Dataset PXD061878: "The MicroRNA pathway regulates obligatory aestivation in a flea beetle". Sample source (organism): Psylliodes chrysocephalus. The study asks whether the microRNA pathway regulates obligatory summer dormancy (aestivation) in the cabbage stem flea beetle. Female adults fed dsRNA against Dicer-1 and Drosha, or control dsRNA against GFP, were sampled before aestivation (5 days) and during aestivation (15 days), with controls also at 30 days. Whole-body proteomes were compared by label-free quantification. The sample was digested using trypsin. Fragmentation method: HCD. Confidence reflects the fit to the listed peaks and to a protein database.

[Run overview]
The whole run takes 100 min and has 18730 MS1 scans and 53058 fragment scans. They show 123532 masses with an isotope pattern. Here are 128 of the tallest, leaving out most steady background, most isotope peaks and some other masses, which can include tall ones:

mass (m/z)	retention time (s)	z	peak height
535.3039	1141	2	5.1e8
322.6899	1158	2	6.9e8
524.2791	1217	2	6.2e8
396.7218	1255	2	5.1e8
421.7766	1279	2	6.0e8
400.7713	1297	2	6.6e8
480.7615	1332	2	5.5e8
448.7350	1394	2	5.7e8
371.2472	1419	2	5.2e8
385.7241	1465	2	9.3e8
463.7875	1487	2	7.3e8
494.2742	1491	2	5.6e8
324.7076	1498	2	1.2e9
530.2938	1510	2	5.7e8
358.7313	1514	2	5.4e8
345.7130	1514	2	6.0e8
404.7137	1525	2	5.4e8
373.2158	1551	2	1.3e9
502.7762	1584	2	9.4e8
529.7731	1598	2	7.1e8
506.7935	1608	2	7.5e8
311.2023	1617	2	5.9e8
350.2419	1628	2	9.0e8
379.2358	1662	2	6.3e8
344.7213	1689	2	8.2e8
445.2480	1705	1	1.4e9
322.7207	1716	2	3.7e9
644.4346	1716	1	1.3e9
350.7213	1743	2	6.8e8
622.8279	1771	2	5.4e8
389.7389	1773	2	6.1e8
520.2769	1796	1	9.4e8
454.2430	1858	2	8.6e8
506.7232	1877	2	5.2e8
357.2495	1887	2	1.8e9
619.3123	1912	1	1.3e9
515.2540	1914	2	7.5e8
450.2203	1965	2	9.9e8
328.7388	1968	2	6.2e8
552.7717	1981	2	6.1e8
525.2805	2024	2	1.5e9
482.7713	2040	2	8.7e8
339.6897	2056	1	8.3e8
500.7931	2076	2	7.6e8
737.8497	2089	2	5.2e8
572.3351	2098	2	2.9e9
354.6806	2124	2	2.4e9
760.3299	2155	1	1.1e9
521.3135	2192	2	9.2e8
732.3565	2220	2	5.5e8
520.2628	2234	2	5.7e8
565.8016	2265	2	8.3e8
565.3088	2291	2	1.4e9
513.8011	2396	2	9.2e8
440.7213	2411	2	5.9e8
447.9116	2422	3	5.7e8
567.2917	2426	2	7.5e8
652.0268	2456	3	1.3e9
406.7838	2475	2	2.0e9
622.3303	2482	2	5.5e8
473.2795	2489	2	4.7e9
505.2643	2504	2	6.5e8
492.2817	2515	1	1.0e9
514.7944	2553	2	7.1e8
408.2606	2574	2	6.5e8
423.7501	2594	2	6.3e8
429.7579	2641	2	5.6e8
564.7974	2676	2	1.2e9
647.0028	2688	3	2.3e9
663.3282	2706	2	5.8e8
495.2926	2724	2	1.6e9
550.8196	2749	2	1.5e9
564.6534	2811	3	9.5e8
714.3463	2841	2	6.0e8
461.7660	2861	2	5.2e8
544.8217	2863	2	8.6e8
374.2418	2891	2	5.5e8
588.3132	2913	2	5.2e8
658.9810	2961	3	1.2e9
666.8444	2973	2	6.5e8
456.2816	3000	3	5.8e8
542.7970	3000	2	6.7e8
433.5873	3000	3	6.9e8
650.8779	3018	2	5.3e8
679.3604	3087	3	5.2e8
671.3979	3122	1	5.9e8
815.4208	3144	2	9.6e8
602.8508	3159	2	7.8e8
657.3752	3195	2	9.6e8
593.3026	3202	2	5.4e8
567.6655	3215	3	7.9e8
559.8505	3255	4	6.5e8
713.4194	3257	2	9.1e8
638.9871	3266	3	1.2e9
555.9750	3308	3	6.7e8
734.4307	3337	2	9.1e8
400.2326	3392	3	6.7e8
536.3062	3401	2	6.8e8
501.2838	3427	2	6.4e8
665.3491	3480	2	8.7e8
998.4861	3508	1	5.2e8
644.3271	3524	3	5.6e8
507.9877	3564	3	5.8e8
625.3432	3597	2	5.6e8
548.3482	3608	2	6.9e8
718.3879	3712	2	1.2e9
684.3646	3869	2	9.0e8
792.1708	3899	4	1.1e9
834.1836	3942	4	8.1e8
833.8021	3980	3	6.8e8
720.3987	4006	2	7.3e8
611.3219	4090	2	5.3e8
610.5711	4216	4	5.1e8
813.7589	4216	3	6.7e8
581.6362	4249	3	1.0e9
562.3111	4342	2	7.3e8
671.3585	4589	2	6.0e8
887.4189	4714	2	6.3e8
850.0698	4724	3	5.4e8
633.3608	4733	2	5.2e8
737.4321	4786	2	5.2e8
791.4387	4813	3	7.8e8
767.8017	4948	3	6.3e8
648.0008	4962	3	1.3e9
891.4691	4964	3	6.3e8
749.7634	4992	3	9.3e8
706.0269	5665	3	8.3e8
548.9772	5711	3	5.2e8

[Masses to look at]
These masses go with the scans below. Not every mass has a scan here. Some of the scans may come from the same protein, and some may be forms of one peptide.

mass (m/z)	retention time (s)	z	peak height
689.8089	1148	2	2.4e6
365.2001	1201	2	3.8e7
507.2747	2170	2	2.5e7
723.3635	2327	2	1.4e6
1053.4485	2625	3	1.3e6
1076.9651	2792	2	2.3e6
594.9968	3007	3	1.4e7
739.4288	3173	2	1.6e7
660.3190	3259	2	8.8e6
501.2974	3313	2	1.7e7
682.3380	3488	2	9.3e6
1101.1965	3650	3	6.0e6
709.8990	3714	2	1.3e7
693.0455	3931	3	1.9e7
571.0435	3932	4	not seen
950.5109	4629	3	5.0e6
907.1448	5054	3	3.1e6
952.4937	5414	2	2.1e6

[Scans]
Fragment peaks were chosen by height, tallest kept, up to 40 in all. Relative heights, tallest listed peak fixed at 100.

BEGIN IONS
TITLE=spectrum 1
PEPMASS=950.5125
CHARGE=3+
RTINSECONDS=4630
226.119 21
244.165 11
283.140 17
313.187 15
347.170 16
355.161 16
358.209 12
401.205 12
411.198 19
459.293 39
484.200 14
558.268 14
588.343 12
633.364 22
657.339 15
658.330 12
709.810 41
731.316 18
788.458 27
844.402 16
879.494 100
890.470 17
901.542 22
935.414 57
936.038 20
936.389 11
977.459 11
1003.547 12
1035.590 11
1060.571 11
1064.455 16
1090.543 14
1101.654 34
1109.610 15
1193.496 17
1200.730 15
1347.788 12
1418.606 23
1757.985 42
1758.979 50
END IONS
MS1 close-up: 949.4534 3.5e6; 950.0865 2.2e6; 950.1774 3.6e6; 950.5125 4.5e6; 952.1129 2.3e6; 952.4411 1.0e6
Ion assignments:
m/z 459.293: y4
m/z 588.343: y5
m/z 788.458: y7
m/z 901.542: y8
m/z 1101.654: y10
m/z 1200.730: y11
m/z 1347.788: y12
m/z 1757.985: y16
m/z 879.494: y16^2+
m/z 936.038: y17^2+
m/z 1035.590: y19^2+
m/z 401.205: b4
m/z 977.459: b9
m/z 1090.543: b10
m/z 283.140: int PGQ
m/z 313.187: int AQI
m/z 347.170: int FAQ
m/z 411.198: int PGQQ
m/z 558.268: int PGQQF
m/z 657.339: int PGQQFV
m/z 1758.979: y16 iso1
First choice: TALDETFAQIPGQQFVSIISIEPSKK at M+2 (0.90)
Protein: Basement membrane-specific heparan sulfate proteoglycan core protein (PSYICH_LOCUS13547, A0A9P0D2X8)

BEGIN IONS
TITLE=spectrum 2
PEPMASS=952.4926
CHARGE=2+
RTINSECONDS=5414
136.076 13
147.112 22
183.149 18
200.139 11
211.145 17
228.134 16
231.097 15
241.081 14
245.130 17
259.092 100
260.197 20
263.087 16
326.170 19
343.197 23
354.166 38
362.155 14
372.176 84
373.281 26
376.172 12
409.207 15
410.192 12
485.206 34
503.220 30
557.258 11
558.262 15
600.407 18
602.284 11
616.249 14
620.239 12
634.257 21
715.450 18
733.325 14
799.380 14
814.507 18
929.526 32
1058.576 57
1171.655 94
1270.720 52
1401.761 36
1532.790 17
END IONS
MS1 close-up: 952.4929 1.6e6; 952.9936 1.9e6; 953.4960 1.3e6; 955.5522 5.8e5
Ion assignments:
m/z 147.112: y1
m/z 260.197: y2
m/z 373.281: y3
m/z 600.407: y5
m/z 814.507: y7
m/z 929.526: y8
m/z 1058.576: y9
m/z 1171.655: y10
m/z 1270.720: y11
m/z 1401.761: y12
m/z 1532.790: y13
m/z 259.092: b2
m/z 372.176: b3
m/z 503.220: b4
m/z 634.257: b5
m/z 733.325: b6
m/z 241.081: b2-H2O
m/z 354.166: b3-H2O
m/z 485.206: b4-H2O
m/z 616.249: b5-H2O
m/z 231.097: a2
m/z 200.139: int NI-CO
m/z 228.134: int NI
m/z 245.130: int IM
m/z 263.087: int MM
m/z 362.155: int MMV
m/z 376.172: int IMM
First choice: EEIMMVLEDVDNILLK (0.99)
Protein: Basement membrane-specific heparan sulfate proteoglycan core protein (PSYICH_LOCUS13547, A0A9P0D2X8)

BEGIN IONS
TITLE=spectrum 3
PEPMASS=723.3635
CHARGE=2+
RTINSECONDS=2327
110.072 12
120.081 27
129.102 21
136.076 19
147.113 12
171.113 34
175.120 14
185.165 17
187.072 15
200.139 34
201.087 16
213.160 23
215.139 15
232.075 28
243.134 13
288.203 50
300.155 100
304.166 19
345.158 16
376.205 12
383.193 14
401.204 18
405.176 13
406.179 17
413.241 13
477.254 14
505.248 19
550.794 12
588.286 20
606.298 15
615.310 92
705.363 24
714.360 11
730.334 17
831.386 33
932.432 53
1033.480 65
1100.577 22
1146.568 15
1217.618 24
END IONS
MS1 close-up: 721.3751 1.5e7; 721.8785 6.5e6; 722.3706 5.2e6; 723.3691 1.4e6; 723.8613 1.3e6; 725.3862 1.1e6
Ion assignments:
m/z 175.120: y1
m/z 288.203: y2
m/z 615.310: y5
m/z 730.334: y6
m/z 831.386: y7
m/z 932.432: y8
m/z 1033.480: y9
m/z 1146.568: y10
m/z 171.113: b2
m/z 300.155: b3
m/z 413.241: b4
m/z 714.360: prec-H2O^2+
m/z 187.072: int GE
m/z 215.139: int LT
m/z 243.134: int EL
m/z 401.204: int GELT
First choice: LGELTTTDPDDLR (0.90)
Protein: Basement membrane-specific heparan sulfate proteoglycan core protein (PSYICH_LOCUS13547, A0A9P0D2X8)

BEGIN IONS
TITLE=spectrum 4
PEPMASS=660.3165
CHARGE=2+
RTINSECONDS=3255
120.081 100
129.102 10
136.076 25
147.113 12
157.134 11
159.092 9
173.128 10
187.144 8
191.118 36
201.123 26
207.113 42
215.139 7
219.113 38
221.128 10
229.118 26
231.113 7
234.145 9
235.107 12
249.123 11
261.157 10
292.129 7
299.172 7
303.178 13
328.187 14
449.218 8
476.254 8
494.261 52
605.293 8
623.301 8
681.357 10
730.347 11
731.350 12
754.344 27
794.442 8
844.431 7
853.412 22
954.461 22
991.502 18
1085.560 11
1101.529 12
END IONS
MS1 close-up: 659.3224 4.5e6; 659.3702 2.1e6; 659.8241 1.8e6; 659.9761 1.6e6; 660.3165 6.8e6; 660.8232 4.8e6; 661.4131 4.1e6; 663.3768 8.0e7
Ion assignments:
m/z 147.113: y1
m/z 234.145: y2
m/z 494.261: y4
m/z 623.301: y5
m/z 754.344: y6
m/z 853.412: y7
m/z 954.461: y8
m/z 1101.529: y9
m/z 219.113: b2
m/z 129.102: y1-H2O
m/z 476.254: y4-H2O
m/z 605.293: y5-H2O
m/z 449.218: b4-H2O
m/z 191.118: a2
m/z 173.128: int TV-CO
m/z 201.123: int TV
m/z 221.128: int FT-CO
m/z 231.113: int FT-H2O
m/z 249.123: int FT
m/z 120.081: F immonium
m/z 136.076: Y immonium
First choice: FAFTVMEPYSK (0.90)
Protein: Basement membrane-specific heparan sulfate proteoglycan core protein (PSYICH_LOCUS13547, A0A9P0D2X8)

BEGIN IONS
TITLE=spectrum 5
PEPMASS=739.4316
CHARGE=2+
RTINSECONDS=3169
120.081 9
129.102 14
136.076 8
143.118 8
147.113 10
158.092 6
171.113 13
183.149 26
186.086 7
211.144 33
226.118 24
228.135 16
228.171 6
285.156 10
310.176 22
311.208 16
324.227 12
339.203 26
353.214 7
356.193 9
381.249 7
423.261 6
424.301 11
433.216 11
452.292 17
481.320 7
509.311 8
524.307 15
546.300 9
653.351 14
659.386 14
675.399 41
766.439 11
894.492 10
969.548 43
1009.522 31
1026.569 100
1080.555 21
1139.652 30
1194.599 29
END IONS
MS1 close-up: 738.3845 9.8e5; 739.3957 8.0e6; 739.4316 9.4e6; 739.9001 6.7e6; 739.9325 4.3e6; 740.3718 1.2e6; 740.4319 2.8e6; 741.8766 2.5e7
Ion assignments:
m/z 433.216: y4
m/z 546.300: y5
m/z 659.386: y6
m/z 969.548: y9
m/z 1026.569: y10
m/z 1139.652: y11
m/z 675.399: y13^2+
m/z 226.118: b3
m/z 339.203: b4
m/z 452.292: b5
m/z 509.311: b6
m/z 158.092: y1-NH3
m/z 311.208: a4
m/z 183.149: int PL-CO
m/z 211.144: int PL
m/z 324.227: int PLL
m/z 381.249: int PLLG
First choice: GAPLLGPNVIISGNR (0.99)
Protein: Basement membrane-specific heparan sulfate proteoglycan core protein (PSYICH_LOCUS13547, A0A9P0D2X8)
Likely interfering peptide: LGINADQIETIYK, charge 2, m/z 739.40; its peaks: y1 147.113, b2 171.113, y2 310.176, y3 423.261, y4 524.307, y5 653.351, y6 766.439, y7 894.492, y8 1009.522, y9 1080.555, y10 1194.599

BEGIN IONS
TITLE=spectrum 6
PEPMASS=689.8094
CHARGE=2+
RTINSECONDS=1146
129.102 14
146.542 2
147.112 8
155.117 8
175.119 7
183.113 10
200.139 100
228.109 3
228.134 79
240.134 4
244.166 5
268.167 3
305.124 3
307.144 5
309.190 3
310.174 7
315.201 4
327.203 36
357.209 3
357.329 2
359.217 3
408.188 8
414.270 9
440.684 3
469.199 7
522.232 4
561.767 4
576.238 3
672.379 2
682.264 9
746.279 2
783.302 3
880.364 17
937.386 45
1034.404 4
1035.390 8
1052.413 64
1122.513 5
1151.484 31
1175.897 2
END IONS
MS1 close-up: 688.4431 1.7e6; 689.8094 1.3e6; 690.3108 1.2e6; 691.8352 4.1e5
Ion assignments:
m/z 147.112: y1
m/z 307.144: y2
m/z 408.188: y3
m/z 522.232: y4
m/z 682.264: y5
m/z 783.302: y6
m/z 880.364: y7
m/z 440.684: y7^2+
m/z 937.386: y8
m/z 469.199: y8^2+
m/z 1052.413: y9
m/z 1151.484: y10
m/z 576.238: y10^2+
m/z 228.134: b2
m/z 327.203: b3
m/z 129.102: y1-H2O
m/z 1034.404: y9-H2O
m/z 1035.390: y9-NH3
m/z 309.190: b3-H2O
m/z 310.174: b3-NH3
m/z 200.139: a2
First choice: NLVDGPTC[Carbamidomethyl]NTC[Carbamidomethyl]K (0.99)
Protein: Basement membrane-specific heparan sulfate proteoglycan core protein (PSYICH_LOCUS13547, A0A9P0D2X8)

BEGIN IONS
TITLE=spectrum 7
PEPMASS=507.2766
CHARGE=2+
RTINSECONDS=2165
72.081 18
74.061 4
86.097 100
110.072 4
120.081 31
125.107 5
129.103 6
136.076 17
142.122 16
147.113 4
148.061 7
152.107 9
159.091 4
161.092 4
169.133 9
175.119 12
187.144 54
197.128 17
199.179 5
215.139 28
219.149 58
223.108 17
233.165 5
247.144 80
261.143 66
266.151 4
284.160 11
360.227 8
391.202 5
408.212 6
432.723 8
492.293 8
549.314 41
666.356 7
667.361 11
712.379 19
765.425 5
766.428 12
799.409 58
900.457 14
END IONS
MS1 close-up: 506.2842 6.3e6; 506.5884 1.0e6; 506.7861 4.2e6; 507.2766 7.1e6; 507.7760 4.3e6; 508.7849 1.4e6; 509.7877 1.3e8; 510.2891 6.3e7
Ion assignments:
m/z 175.119: y1
m/z 492.293: y4
m/z 549.314: y5
m/z 712.379: y6
m/z 799.409: y7
m/z 900.457: y8
m/z 215.139: b2
m/z 391.202: y7-H2O^2+
m/z 197.128: b2-H2O
m/z 284.160: b3-H2O
m/z 187.144: a2
m/z 74.061: T immonium
m/z 86.097: L/I immonium
m/z 120.081: F immonium
m/z 136.076: Y immonium
First choice: LTSYGGFLR (0.99)
Protein: Basement membrane-specific heparan sulfate proteoglycan core protein (PSYICH_LOCUS13547, A0A9P0D2X8)

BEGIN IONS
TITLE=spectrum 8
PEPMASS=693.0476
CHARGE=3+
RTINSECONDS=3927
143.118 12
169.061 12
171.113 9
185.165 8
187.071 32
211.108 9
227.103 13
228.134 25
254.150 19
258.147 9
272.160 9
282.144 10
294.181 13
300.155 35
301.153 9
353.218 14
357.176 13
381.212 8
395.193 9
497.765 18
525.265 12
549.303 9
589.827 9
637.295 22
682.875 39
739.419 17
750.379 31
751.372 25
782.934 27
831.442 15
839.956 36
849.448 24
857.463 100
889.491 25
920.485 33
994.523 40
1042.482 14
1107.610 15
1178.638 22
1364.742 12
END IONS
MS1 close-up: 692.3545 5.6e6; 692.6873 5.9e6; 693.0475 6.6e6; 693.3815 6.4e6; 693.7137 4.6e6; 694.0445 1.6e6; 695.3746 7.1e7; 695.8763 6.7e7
Ion assignments:
m/z 857.463: y7
m/z 994.523: y8
m/z 497.765: y8^2+
m/z 1107.610: y9
m/z 1178.638: y10
m/z 589.827: y10^2+
m/z 1364.742: y12
m/z 682.875: y12^2+
m/z 739.419: y13^2+
m/z 782.934: y14^2+
m/z 839.956: y15^2+
m/z 889.491: y16^2+
m/z 187.071: b2
m/z 300.155: b3
m/z 831.442: y15-NH3^2+
m/z 169.061: b2-H2O
m/z 282.144: b3-H2O
m/z 381.212: b4-H2O
m/z 272.160: a3
m/z 143.118: int GI-CO
m/z 171.113: int GI
m/z 258.147: int SVA
m/z 301.153: int VNS
First choice: EGIVNSISVALHPTANWLR (0.99)
Protein: Basement membrane-specific heparan sulfate proteoglycan core protein (PSYICH_LOCUS13547, A0A9P0D2X8)

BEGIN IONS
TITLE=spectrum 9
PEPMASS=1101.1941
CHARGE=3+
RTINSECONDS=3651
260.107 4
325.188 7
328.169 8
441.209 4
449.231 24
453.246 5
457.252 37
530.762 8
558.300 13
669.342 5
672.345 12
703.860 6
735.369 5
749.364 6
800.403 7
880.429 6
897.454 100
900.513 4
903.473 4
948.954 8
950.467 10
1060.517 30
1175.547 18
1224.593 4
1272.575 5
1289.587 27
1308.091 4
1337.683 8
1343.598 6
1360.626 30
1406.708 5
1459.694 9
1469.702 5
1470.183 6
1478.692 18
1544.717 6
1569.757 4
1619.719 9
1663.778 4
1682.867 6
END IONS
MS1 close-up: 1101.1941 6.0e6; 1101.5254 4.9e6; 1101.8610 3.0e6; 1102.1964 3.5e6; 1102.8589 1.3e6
Ion assignments:
m/z 457.252: y4
m/z 558.300: y5
m/z 672.345: y6
m/z 800.403: y7
m/z 897.454: y8
m/z 449.231: y8^2+
m/z 1060.517: y9
m/z 530.762: y9^2+
m/z 1175.547: y10
m/z 1289.587: y11
m/z 1360.626: y12
m/z 1459.694: y13
m/z 1619.719: y14
m/z 1478.692: y26^2+
m/z 1406.708: b13
m/z 703.860: b13^2+
m/z 1682.867: b15
m/z 880.429: y8-NH3
m/z 1343.598: y12-NH3
m/z 1308.091: y23-NH3^2+
m/z 1469.702: y26-H2O^2+
m/z 1470.183: y26-NH3^2+
m/z 328.169: b3-H2O
m/z 260.107: int C[Carbamidomethyl]V
m/z 325.188: int PNI
m/z 441.209: int PQNT
m/z 453.246: int PNIQ
First choice: LTMPNIQLEHAGTYLC[Carbamidomethyl]VANDYPQNTPNAR (0.99)
Protein: Basement membrane-specific heparan sulfate proteoglycan core protein (PSYICH_LOCUS13547, A0A9P0D2X8)

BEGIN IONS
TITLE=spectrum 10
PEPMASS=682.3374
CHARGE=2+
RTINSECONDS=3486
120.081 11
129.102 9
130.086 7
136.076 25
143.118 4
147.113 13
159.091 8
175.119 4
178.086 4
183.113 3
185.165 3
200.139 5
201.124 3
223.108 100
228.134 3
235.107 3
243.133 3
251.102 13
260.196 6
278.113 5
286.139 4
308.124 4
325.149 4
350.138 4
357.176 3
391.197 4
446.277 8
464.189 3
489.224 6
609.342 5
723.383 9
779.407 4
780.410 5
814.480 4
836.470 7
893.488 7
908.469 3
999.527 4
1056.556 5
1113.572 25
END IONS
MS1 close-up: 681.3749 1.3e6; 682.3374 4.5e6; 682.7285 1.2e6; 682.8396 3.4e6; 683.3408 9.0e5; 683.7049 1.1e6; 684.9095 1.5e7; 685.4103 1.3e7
Ion assignments:
m/z 147.113: y1
m/z 260.196: y2
m/z 446.277: y3
m/z 609.342: y4
m/z 723.383: y5
m/z 836.470: y6
m/z 999.527: y7
m/z 1056.556: y8
m/z 1113.572: y9
m/z 251.102: b2
m/z 308.124: b3
m/z 129.102: y1-H2O
m/z 130.086: y1-NH3
m/z 223.108: a2
m/z 200.139: int LN-CO
m/z 228.134: int LN
m/z 278.113: int NY
m/z 391.197: int YLN
m/z 464.189: int NYW
m/z 136.076: Y immonium
m/z 159.091: W immonium
First choice: SYGGYLNYWIK (0.99)
Protein: Basement membrane-specific heparan sulfate proteoglycan core protein (PSYICH_LOCUS13547, A0A9P0D2X8)

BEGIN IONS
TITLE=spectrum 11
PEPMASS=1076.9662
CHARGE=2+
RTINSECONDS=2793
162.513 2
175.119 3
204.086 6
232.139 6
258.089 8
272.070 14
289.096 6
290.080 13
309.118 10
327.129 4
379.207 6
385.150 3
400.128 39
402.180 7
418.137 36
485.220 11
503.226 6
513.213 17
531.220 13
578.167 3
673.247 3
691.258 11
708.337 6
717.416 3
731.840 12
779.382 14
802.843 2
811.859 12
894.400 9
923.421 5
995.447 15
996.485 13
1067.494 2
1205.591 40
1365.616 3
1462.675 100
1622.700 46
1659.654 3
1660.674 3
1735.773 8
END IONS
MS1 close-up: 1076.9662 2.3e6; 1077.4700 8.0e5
Ion assignments:
m/z 175.119: y1
m/z 232.139: y2
m/z 379.207: y3
m/z 708.337: y6
m/z 779.382: y7
m/z 894.400: y8
m/z 995.447: y9
m/z 1205.591: y11
m/z 1365.616: y12
m/z 1462.675: y13
m/z 731.840: y13^2+
m/z 1622.700: y14
m/z 811.859: y14^2+
m/z 1735.773: y15
m/z 290.080: b2
m/z 418.137: b3
m/z 531.220: b4
m/z 691.258: b5
m/z 802.843: y14-H2O^2+
m/z 923.421: y16-H2O^2+
m/z 272.070: b2-H2O
m/z 400.128: b3-H2O
m/z 513.213: b4-H2O
m/z 673.247: b5-H2O
m/z 503.226: a4
m/z 258.089: int C[Carbamidomethyl]P
m/z 289.096: int C[Carbamidomethyl]Q
m/z 402.180: int C[Carbamidomethyl]QI
First choice: EC[Carbamidomethyl]QIC[Carbamidomethyl]PC[Carbamidomethyl]PLTDASNQFGR (0.99)
Protein: Basement membrane-specific heparan sulfate proteoglycan core protein (PSYICH_LOCUS13547, A0A9P0D2X8)

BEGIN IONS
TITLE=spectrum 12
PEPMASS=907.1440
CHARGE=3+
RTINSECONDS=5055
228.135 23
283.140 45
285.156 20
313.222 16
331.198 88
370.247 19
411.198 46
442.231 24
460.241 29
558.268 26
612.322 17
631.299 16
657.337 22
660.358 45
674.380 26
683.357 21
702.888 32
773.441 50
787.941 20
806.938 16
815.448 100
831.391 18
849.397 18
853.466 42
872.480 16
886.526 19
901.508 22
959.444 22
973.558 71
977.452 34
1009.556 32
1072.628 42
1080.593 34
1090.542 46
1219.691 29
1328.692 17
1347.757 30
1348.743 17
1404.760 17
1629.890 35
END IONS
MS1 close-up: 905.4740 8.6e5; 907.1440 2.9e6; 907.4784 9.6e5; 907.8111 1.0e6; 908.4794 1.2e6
Ion assignments:
m/z 331.198: y3
m/z 460.241: y4
m/z 660.358: y6
m/z 773.441: y7
m/z 886.526: y8
m/z 973.558: y9
m/z 1072.628: y10
m/z 1219.691: y11
m/z 1347.757: y12
m/z 674.380: y12^2+
m/z 1629.890: y15
m/z 815.448: y15^2+
m/z 631.299: b6
m/z 849.397: b8
m/z 977.452: b9
m/z 1090.542: b10
m/z 442.231: y4-H2O
m/z 806.938: y15-NH3^2+
m/z 831.391: b8-H2O
m/z 959.444: b9-H2O
m/z 283.140: int PGQ
m/z 411.198: int PGQQ
m/z 558.268: int PGQQF
m/z 657.337: int PGQQFV
First choice: TALDETFAQIPGQQFVSIISIEPSK (0.99)
Protein: Basement membrane-specific heparan sulfate proteoglycan core protein (PSYICH_LOCUS13547, A0A9P0D2X8)

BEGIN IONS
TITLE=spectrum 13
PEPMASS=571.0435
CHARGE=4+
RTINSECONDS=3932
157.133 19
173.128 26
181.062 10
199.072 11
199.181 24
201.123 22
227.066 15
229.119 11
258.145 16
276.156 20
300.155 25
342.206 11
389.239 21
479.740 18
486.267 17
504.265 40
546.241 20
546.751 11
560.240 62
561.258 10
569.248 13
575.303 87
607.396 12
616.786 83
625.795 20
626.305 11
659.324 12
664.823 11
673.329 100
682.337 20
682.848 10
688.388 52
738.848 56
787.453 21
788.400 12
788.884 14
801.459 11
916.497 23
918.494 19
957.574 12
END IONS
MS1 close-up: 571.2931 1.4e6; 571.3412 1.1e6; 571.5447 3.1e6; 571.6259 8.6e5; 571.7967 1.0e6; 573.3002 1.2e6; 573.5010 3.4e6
Ion assignments:
m/z 276.156: y2
m/z 389.239: y3
m/z 504.265: y4
m/z 575.303: y5
m/z 688.388: y6
m/z 787.453: y7
m/z 918.494: y8
m/z 569.248: b10^2+
m/z 625.795: b11^2+
m/z 682.337: b12^2+
m/z 258.145: y2-H2O
m/z 227.066: b2-H2O
m/z 560.240: b10-H2O^2+
m/z 616.786: b11-H2O^2+
m/z 673.329: b12-H2O^2+
m/z 738.848: b13-H2O^2+
m/z 788.884: b14-NH3^2+
m/z 201.123: int DL-CO
m/z 229.119: int DL
m/z 300.155: int LAD
First choice: EDGQVADREHLLMVLADLEK (0.90)
Protein: Basement membrane-specific heparan sulfate proteoglycan core protein (PSYICH_LOCUS13547, A0A9P0D2X8)

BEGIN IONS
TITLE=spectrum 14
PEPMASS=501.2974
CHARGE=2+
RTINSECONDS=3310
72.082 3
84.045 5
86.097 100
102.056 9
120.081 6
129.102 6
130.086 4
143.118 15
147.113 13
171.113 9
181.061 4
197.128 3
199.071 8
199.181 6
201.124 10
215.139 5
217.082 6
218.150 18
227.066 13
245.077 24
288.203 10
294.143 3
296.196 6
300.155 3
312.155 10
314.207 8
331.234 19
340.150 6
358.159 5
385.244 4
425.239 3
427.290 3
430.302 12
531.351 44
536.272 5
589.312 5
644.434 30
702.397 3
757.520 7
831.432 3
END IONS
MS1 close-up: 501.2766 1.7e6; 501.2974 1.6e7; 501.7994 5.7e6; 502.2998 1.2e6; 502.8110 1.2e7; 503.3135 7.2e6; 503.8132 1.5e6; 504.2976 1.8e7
Ion assignments:
m/z 147.113: y1
m/z 218.150: y2
m/z 331.234: y3
m/z 430.302: y4
m/z 531.351: y5
m/z 644.434: y6
m/z 757.520: y7
m/z 245.077: b2
m/z 358.159: b3
m/z 129.102: y1-H2O
m/z 130.086: y1-NH3
m/z 201.124: y2-NH3
m/z 314.207: y3-NH3
m/z 227.066: b2-H2O
m/z 340.150: b3-H2O
m/z 102.056: a1
m/z 217.082: a2
m/z 197.128: int LT-H2O
m/z 215.139: int LT
m/z 385.244: int TVLA
m/z 427.290: int ILTV
m/z 72.082: V immonium
m/z 84.045: E-H2O immonium
m/z 86.097: L/I immonium
First choice: EDILTVLAK (0.99)
Protein: Basement membrane-specific heparan sulfate proteoglycan core protein (PSYICH_LOCUS13547, A0A9P0D2X8)
Likely interfering peptide: GIEIWDIR, charge 2, m/z 501.27; its peaks: b2 171.113, y2 288.203, b3 300.155, y4 589.312, y5 702.397, y6 831.432

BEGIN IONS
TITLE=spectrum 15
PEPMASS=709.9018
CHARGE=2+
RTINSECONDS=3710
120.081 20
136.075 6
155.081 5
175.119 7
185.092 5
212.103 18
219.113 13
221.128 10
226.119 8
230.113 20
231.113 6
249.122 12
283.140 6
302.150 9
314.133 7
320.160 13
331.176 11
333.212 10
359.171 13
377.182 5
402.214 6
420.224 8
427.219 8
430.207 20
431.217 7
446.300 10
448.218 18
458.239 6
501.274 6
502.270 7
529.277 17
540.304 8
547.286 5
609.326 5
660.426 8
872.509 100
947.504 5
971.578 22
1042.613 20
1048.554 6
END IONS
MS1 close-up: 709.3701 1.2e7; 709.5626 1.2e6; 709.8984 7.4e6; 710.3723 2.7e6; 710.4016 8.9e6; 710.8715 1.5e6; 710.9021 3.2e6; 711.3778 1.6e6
Ion assignments:
m/z 333.212: y3
m/z 446.300: y4
m/z 660.426: y6
m/z 872.509: y8
m/z 971.578: y9
m/z 1042.613: y10
m/z 230.113: b3
m/z 377.182: b4
m/z 448.218: b5
m/z 547.286: b6
m/z 212.103: b3-H2O
m/z 359.171: b4-H2O
m/z 430.207: b5-H2O
m/z 529.277: b6-H2O
m/z 420.224: a5
m/z 219.113: int FA
m/z 221.128: int TF-CO
m/z 231.113: int TF-H2O
m/z 249.122: int TF
m/z 302.150: int ATF-H2O
m/z 314.133: int PDT
m/z 320.160: int ATF
m/z 427.219: int PDTI
m/z 540.304: int PDTIL
m/z 120.081: F immonium
First choice: GATFAVPDTILSVK (0.99)
Protein: Basement membrane-specific heparan sulfate proteoglycan core protein (PSYICH_LOCUS13547, A0A9P0D2X8)

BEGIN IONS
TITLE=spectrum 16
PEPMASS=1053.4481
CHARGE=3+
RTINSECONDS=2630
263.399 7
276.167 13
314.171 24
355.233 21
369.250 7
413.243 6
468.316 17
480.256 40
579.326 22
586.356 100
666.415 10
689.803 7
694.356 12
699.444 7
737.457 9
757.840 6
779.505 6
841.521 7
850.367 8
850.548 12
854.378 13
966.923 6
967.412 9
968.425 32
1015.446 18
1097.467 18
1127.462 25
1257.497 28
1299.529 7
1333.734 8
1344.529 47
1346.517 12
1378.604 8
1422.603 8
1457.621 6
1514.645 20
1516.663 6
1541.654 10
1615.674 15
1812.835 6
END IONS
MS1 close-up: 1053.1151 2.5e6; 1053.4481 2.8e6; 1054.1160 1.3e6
Ion assignments:
m/z 276.167: y2
m/z 480.256: y4
m/z 579.326: y5
m/z 694.356: y6
m/z 854.378: y7
m/z 968.425: y8
m/z 1097.467: y9
m/z 1257.497: y10
m/z 1344.529: y11
m/z 1457.621: y12
m/z 1514.645: y13
m/z 1615.674: y14
m/z 966.923: y17^2+
m/z 1015.446: y18^2+
m/z 314.171: b3
m/z 413.243: b4
m/z 967.412: b8
m/z 1127.462: b9
m/z 1378.604: b12
m/z 689.803: b12^2+
m/z 1541.654: b13
m/z 850.367: b15^2+
m/z 1812.835: b16
m/z 1299.529: y22-NH3^2+
First choice: ALEVEQC[Carbamidomethyl]HC[Carbamidomethyl]PPGYTGLSC[Carbamidomethyl]ENC[Carbamidomethyl]DVGFTR at M+2 (0.99)
Protein: Basement membrane-specific heparan sulfate proteoglycan core protein (PSYICH_LOCUS13547, A0A9P0D2X8)

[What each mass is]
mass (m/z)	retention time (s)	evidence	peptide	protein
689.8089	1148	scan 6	NLVDGPTC[Carbamidomethyl]NTC[Carbamidomethyl]K	Basement membrane-specific heparan sulfate proteoglycan core protein (A0A9P0D2X8)
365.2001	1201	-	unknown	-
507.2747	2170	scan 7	LTSYGGFLR	Basement membrane-specific heparan sulfate proteoglycan core protein (A0A9P0D2X8)
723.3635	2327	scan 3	LGELTTTDPDDLR	Basement membrane-specific heparan sulfate proteoglycan core protein (A0A9P0D2X8)
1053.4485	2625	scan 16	ALEVEQC[Carbamidomethyl]HC[Carbamidomethyl]PPGYTGLSC[Carbamidomethyl]ENC[Carbamidomethyl]DVGFTR at M+2	Basement membrane-specific heparan sulfate proteoglycan core protein (A0A9P0D2X8)
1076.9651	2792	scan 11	EC[Carbamidomethyl]QIC[Carbamidomethyl]PC[Carbamidomethyl]PLTDASNQFGR	Basement membrane-specific heparan sulfate proteoglycan core protein (A0A9P0D2X8)
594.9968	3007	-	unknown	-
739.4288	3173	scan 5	GAPLLGPNVIISGNR	Basement membrane-specific heparan sulfate proteoglycan core protein (A0A9P0D2X8)
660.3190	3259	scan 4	FAFTVMEPYSK	Basement membrane-specific heparan sulfate proteoglycan core protein (A0A9P0D2X8)
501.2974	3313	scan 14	EDILTVLAK	Basement membrane-specific heparan sulfate proteoglycan core protein (A0A9P0D2X8)
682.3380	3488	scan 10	SYGGYLNYWIK	Basement membrane-specific heparan sulfate proteoglycan core protein (A0A9P0D2X8)
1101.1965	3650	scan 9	LTMPNIQLEHAGTYLC[Carbamidomethyl]VANDYPQNTPNAR	Basement membrane-specific heparan sulfate proteoglycan core protein (A0A9P0D2X8)
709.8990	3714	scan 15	GATFAVPDTILSVK	Basement membrane-specific heparan sulfate proteoglycan core protein (A0A9P0D2X8)
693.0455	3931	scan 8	EGIVNSISVALHPTANWLR	Basement membrane-specific heparan sulfate proteoglycan core protein (A0A9P0D2X8)
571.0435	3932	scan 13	EDGQVADREHLLMVLADLEK	Basement membrane-specific heparan sulfate proteoglycan core protein (A0A9P0D2X8)
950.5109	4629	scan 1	TALDETFAQIPGQQFVSIISIEPSKK at M+2	Basement membrane-specific heparan sulfate proteoglycan core protein (A0A9P0D2X8)
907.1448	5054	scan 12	TALDETFAQIPGQQFVSIISIEPSK	Basement membrane-specific heparan sulfate proteoglycan core protein (A0A9P0D2X8)
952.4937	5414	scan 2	EEIMMVLEDVDNILLK	Basement membrane-specific heparan sulfate proteoglycan core protein (A0A9P0D2X8)

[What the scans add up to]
- Scans 1, 2, 3, 4, 5, 6, 7, 8, 9, 10, 11, 12, 13, 14, 15 and 16: 16 peptides of Basement membrane-specific heparan sulfate proteoglycan core protein (PSYICH_LOCUS13547, A0A9P0D2X8). These scans cover residues 284-294, 313-338, 375-387, 1158-1186, 1406-1419, 1536-1546, 1551-1565, 1608-1623, 1706-1723, 1795-1806, 1902-1910, 1970-1989, 2024-2050, 2290-2308 and 2321-2329 of its 4245 residues.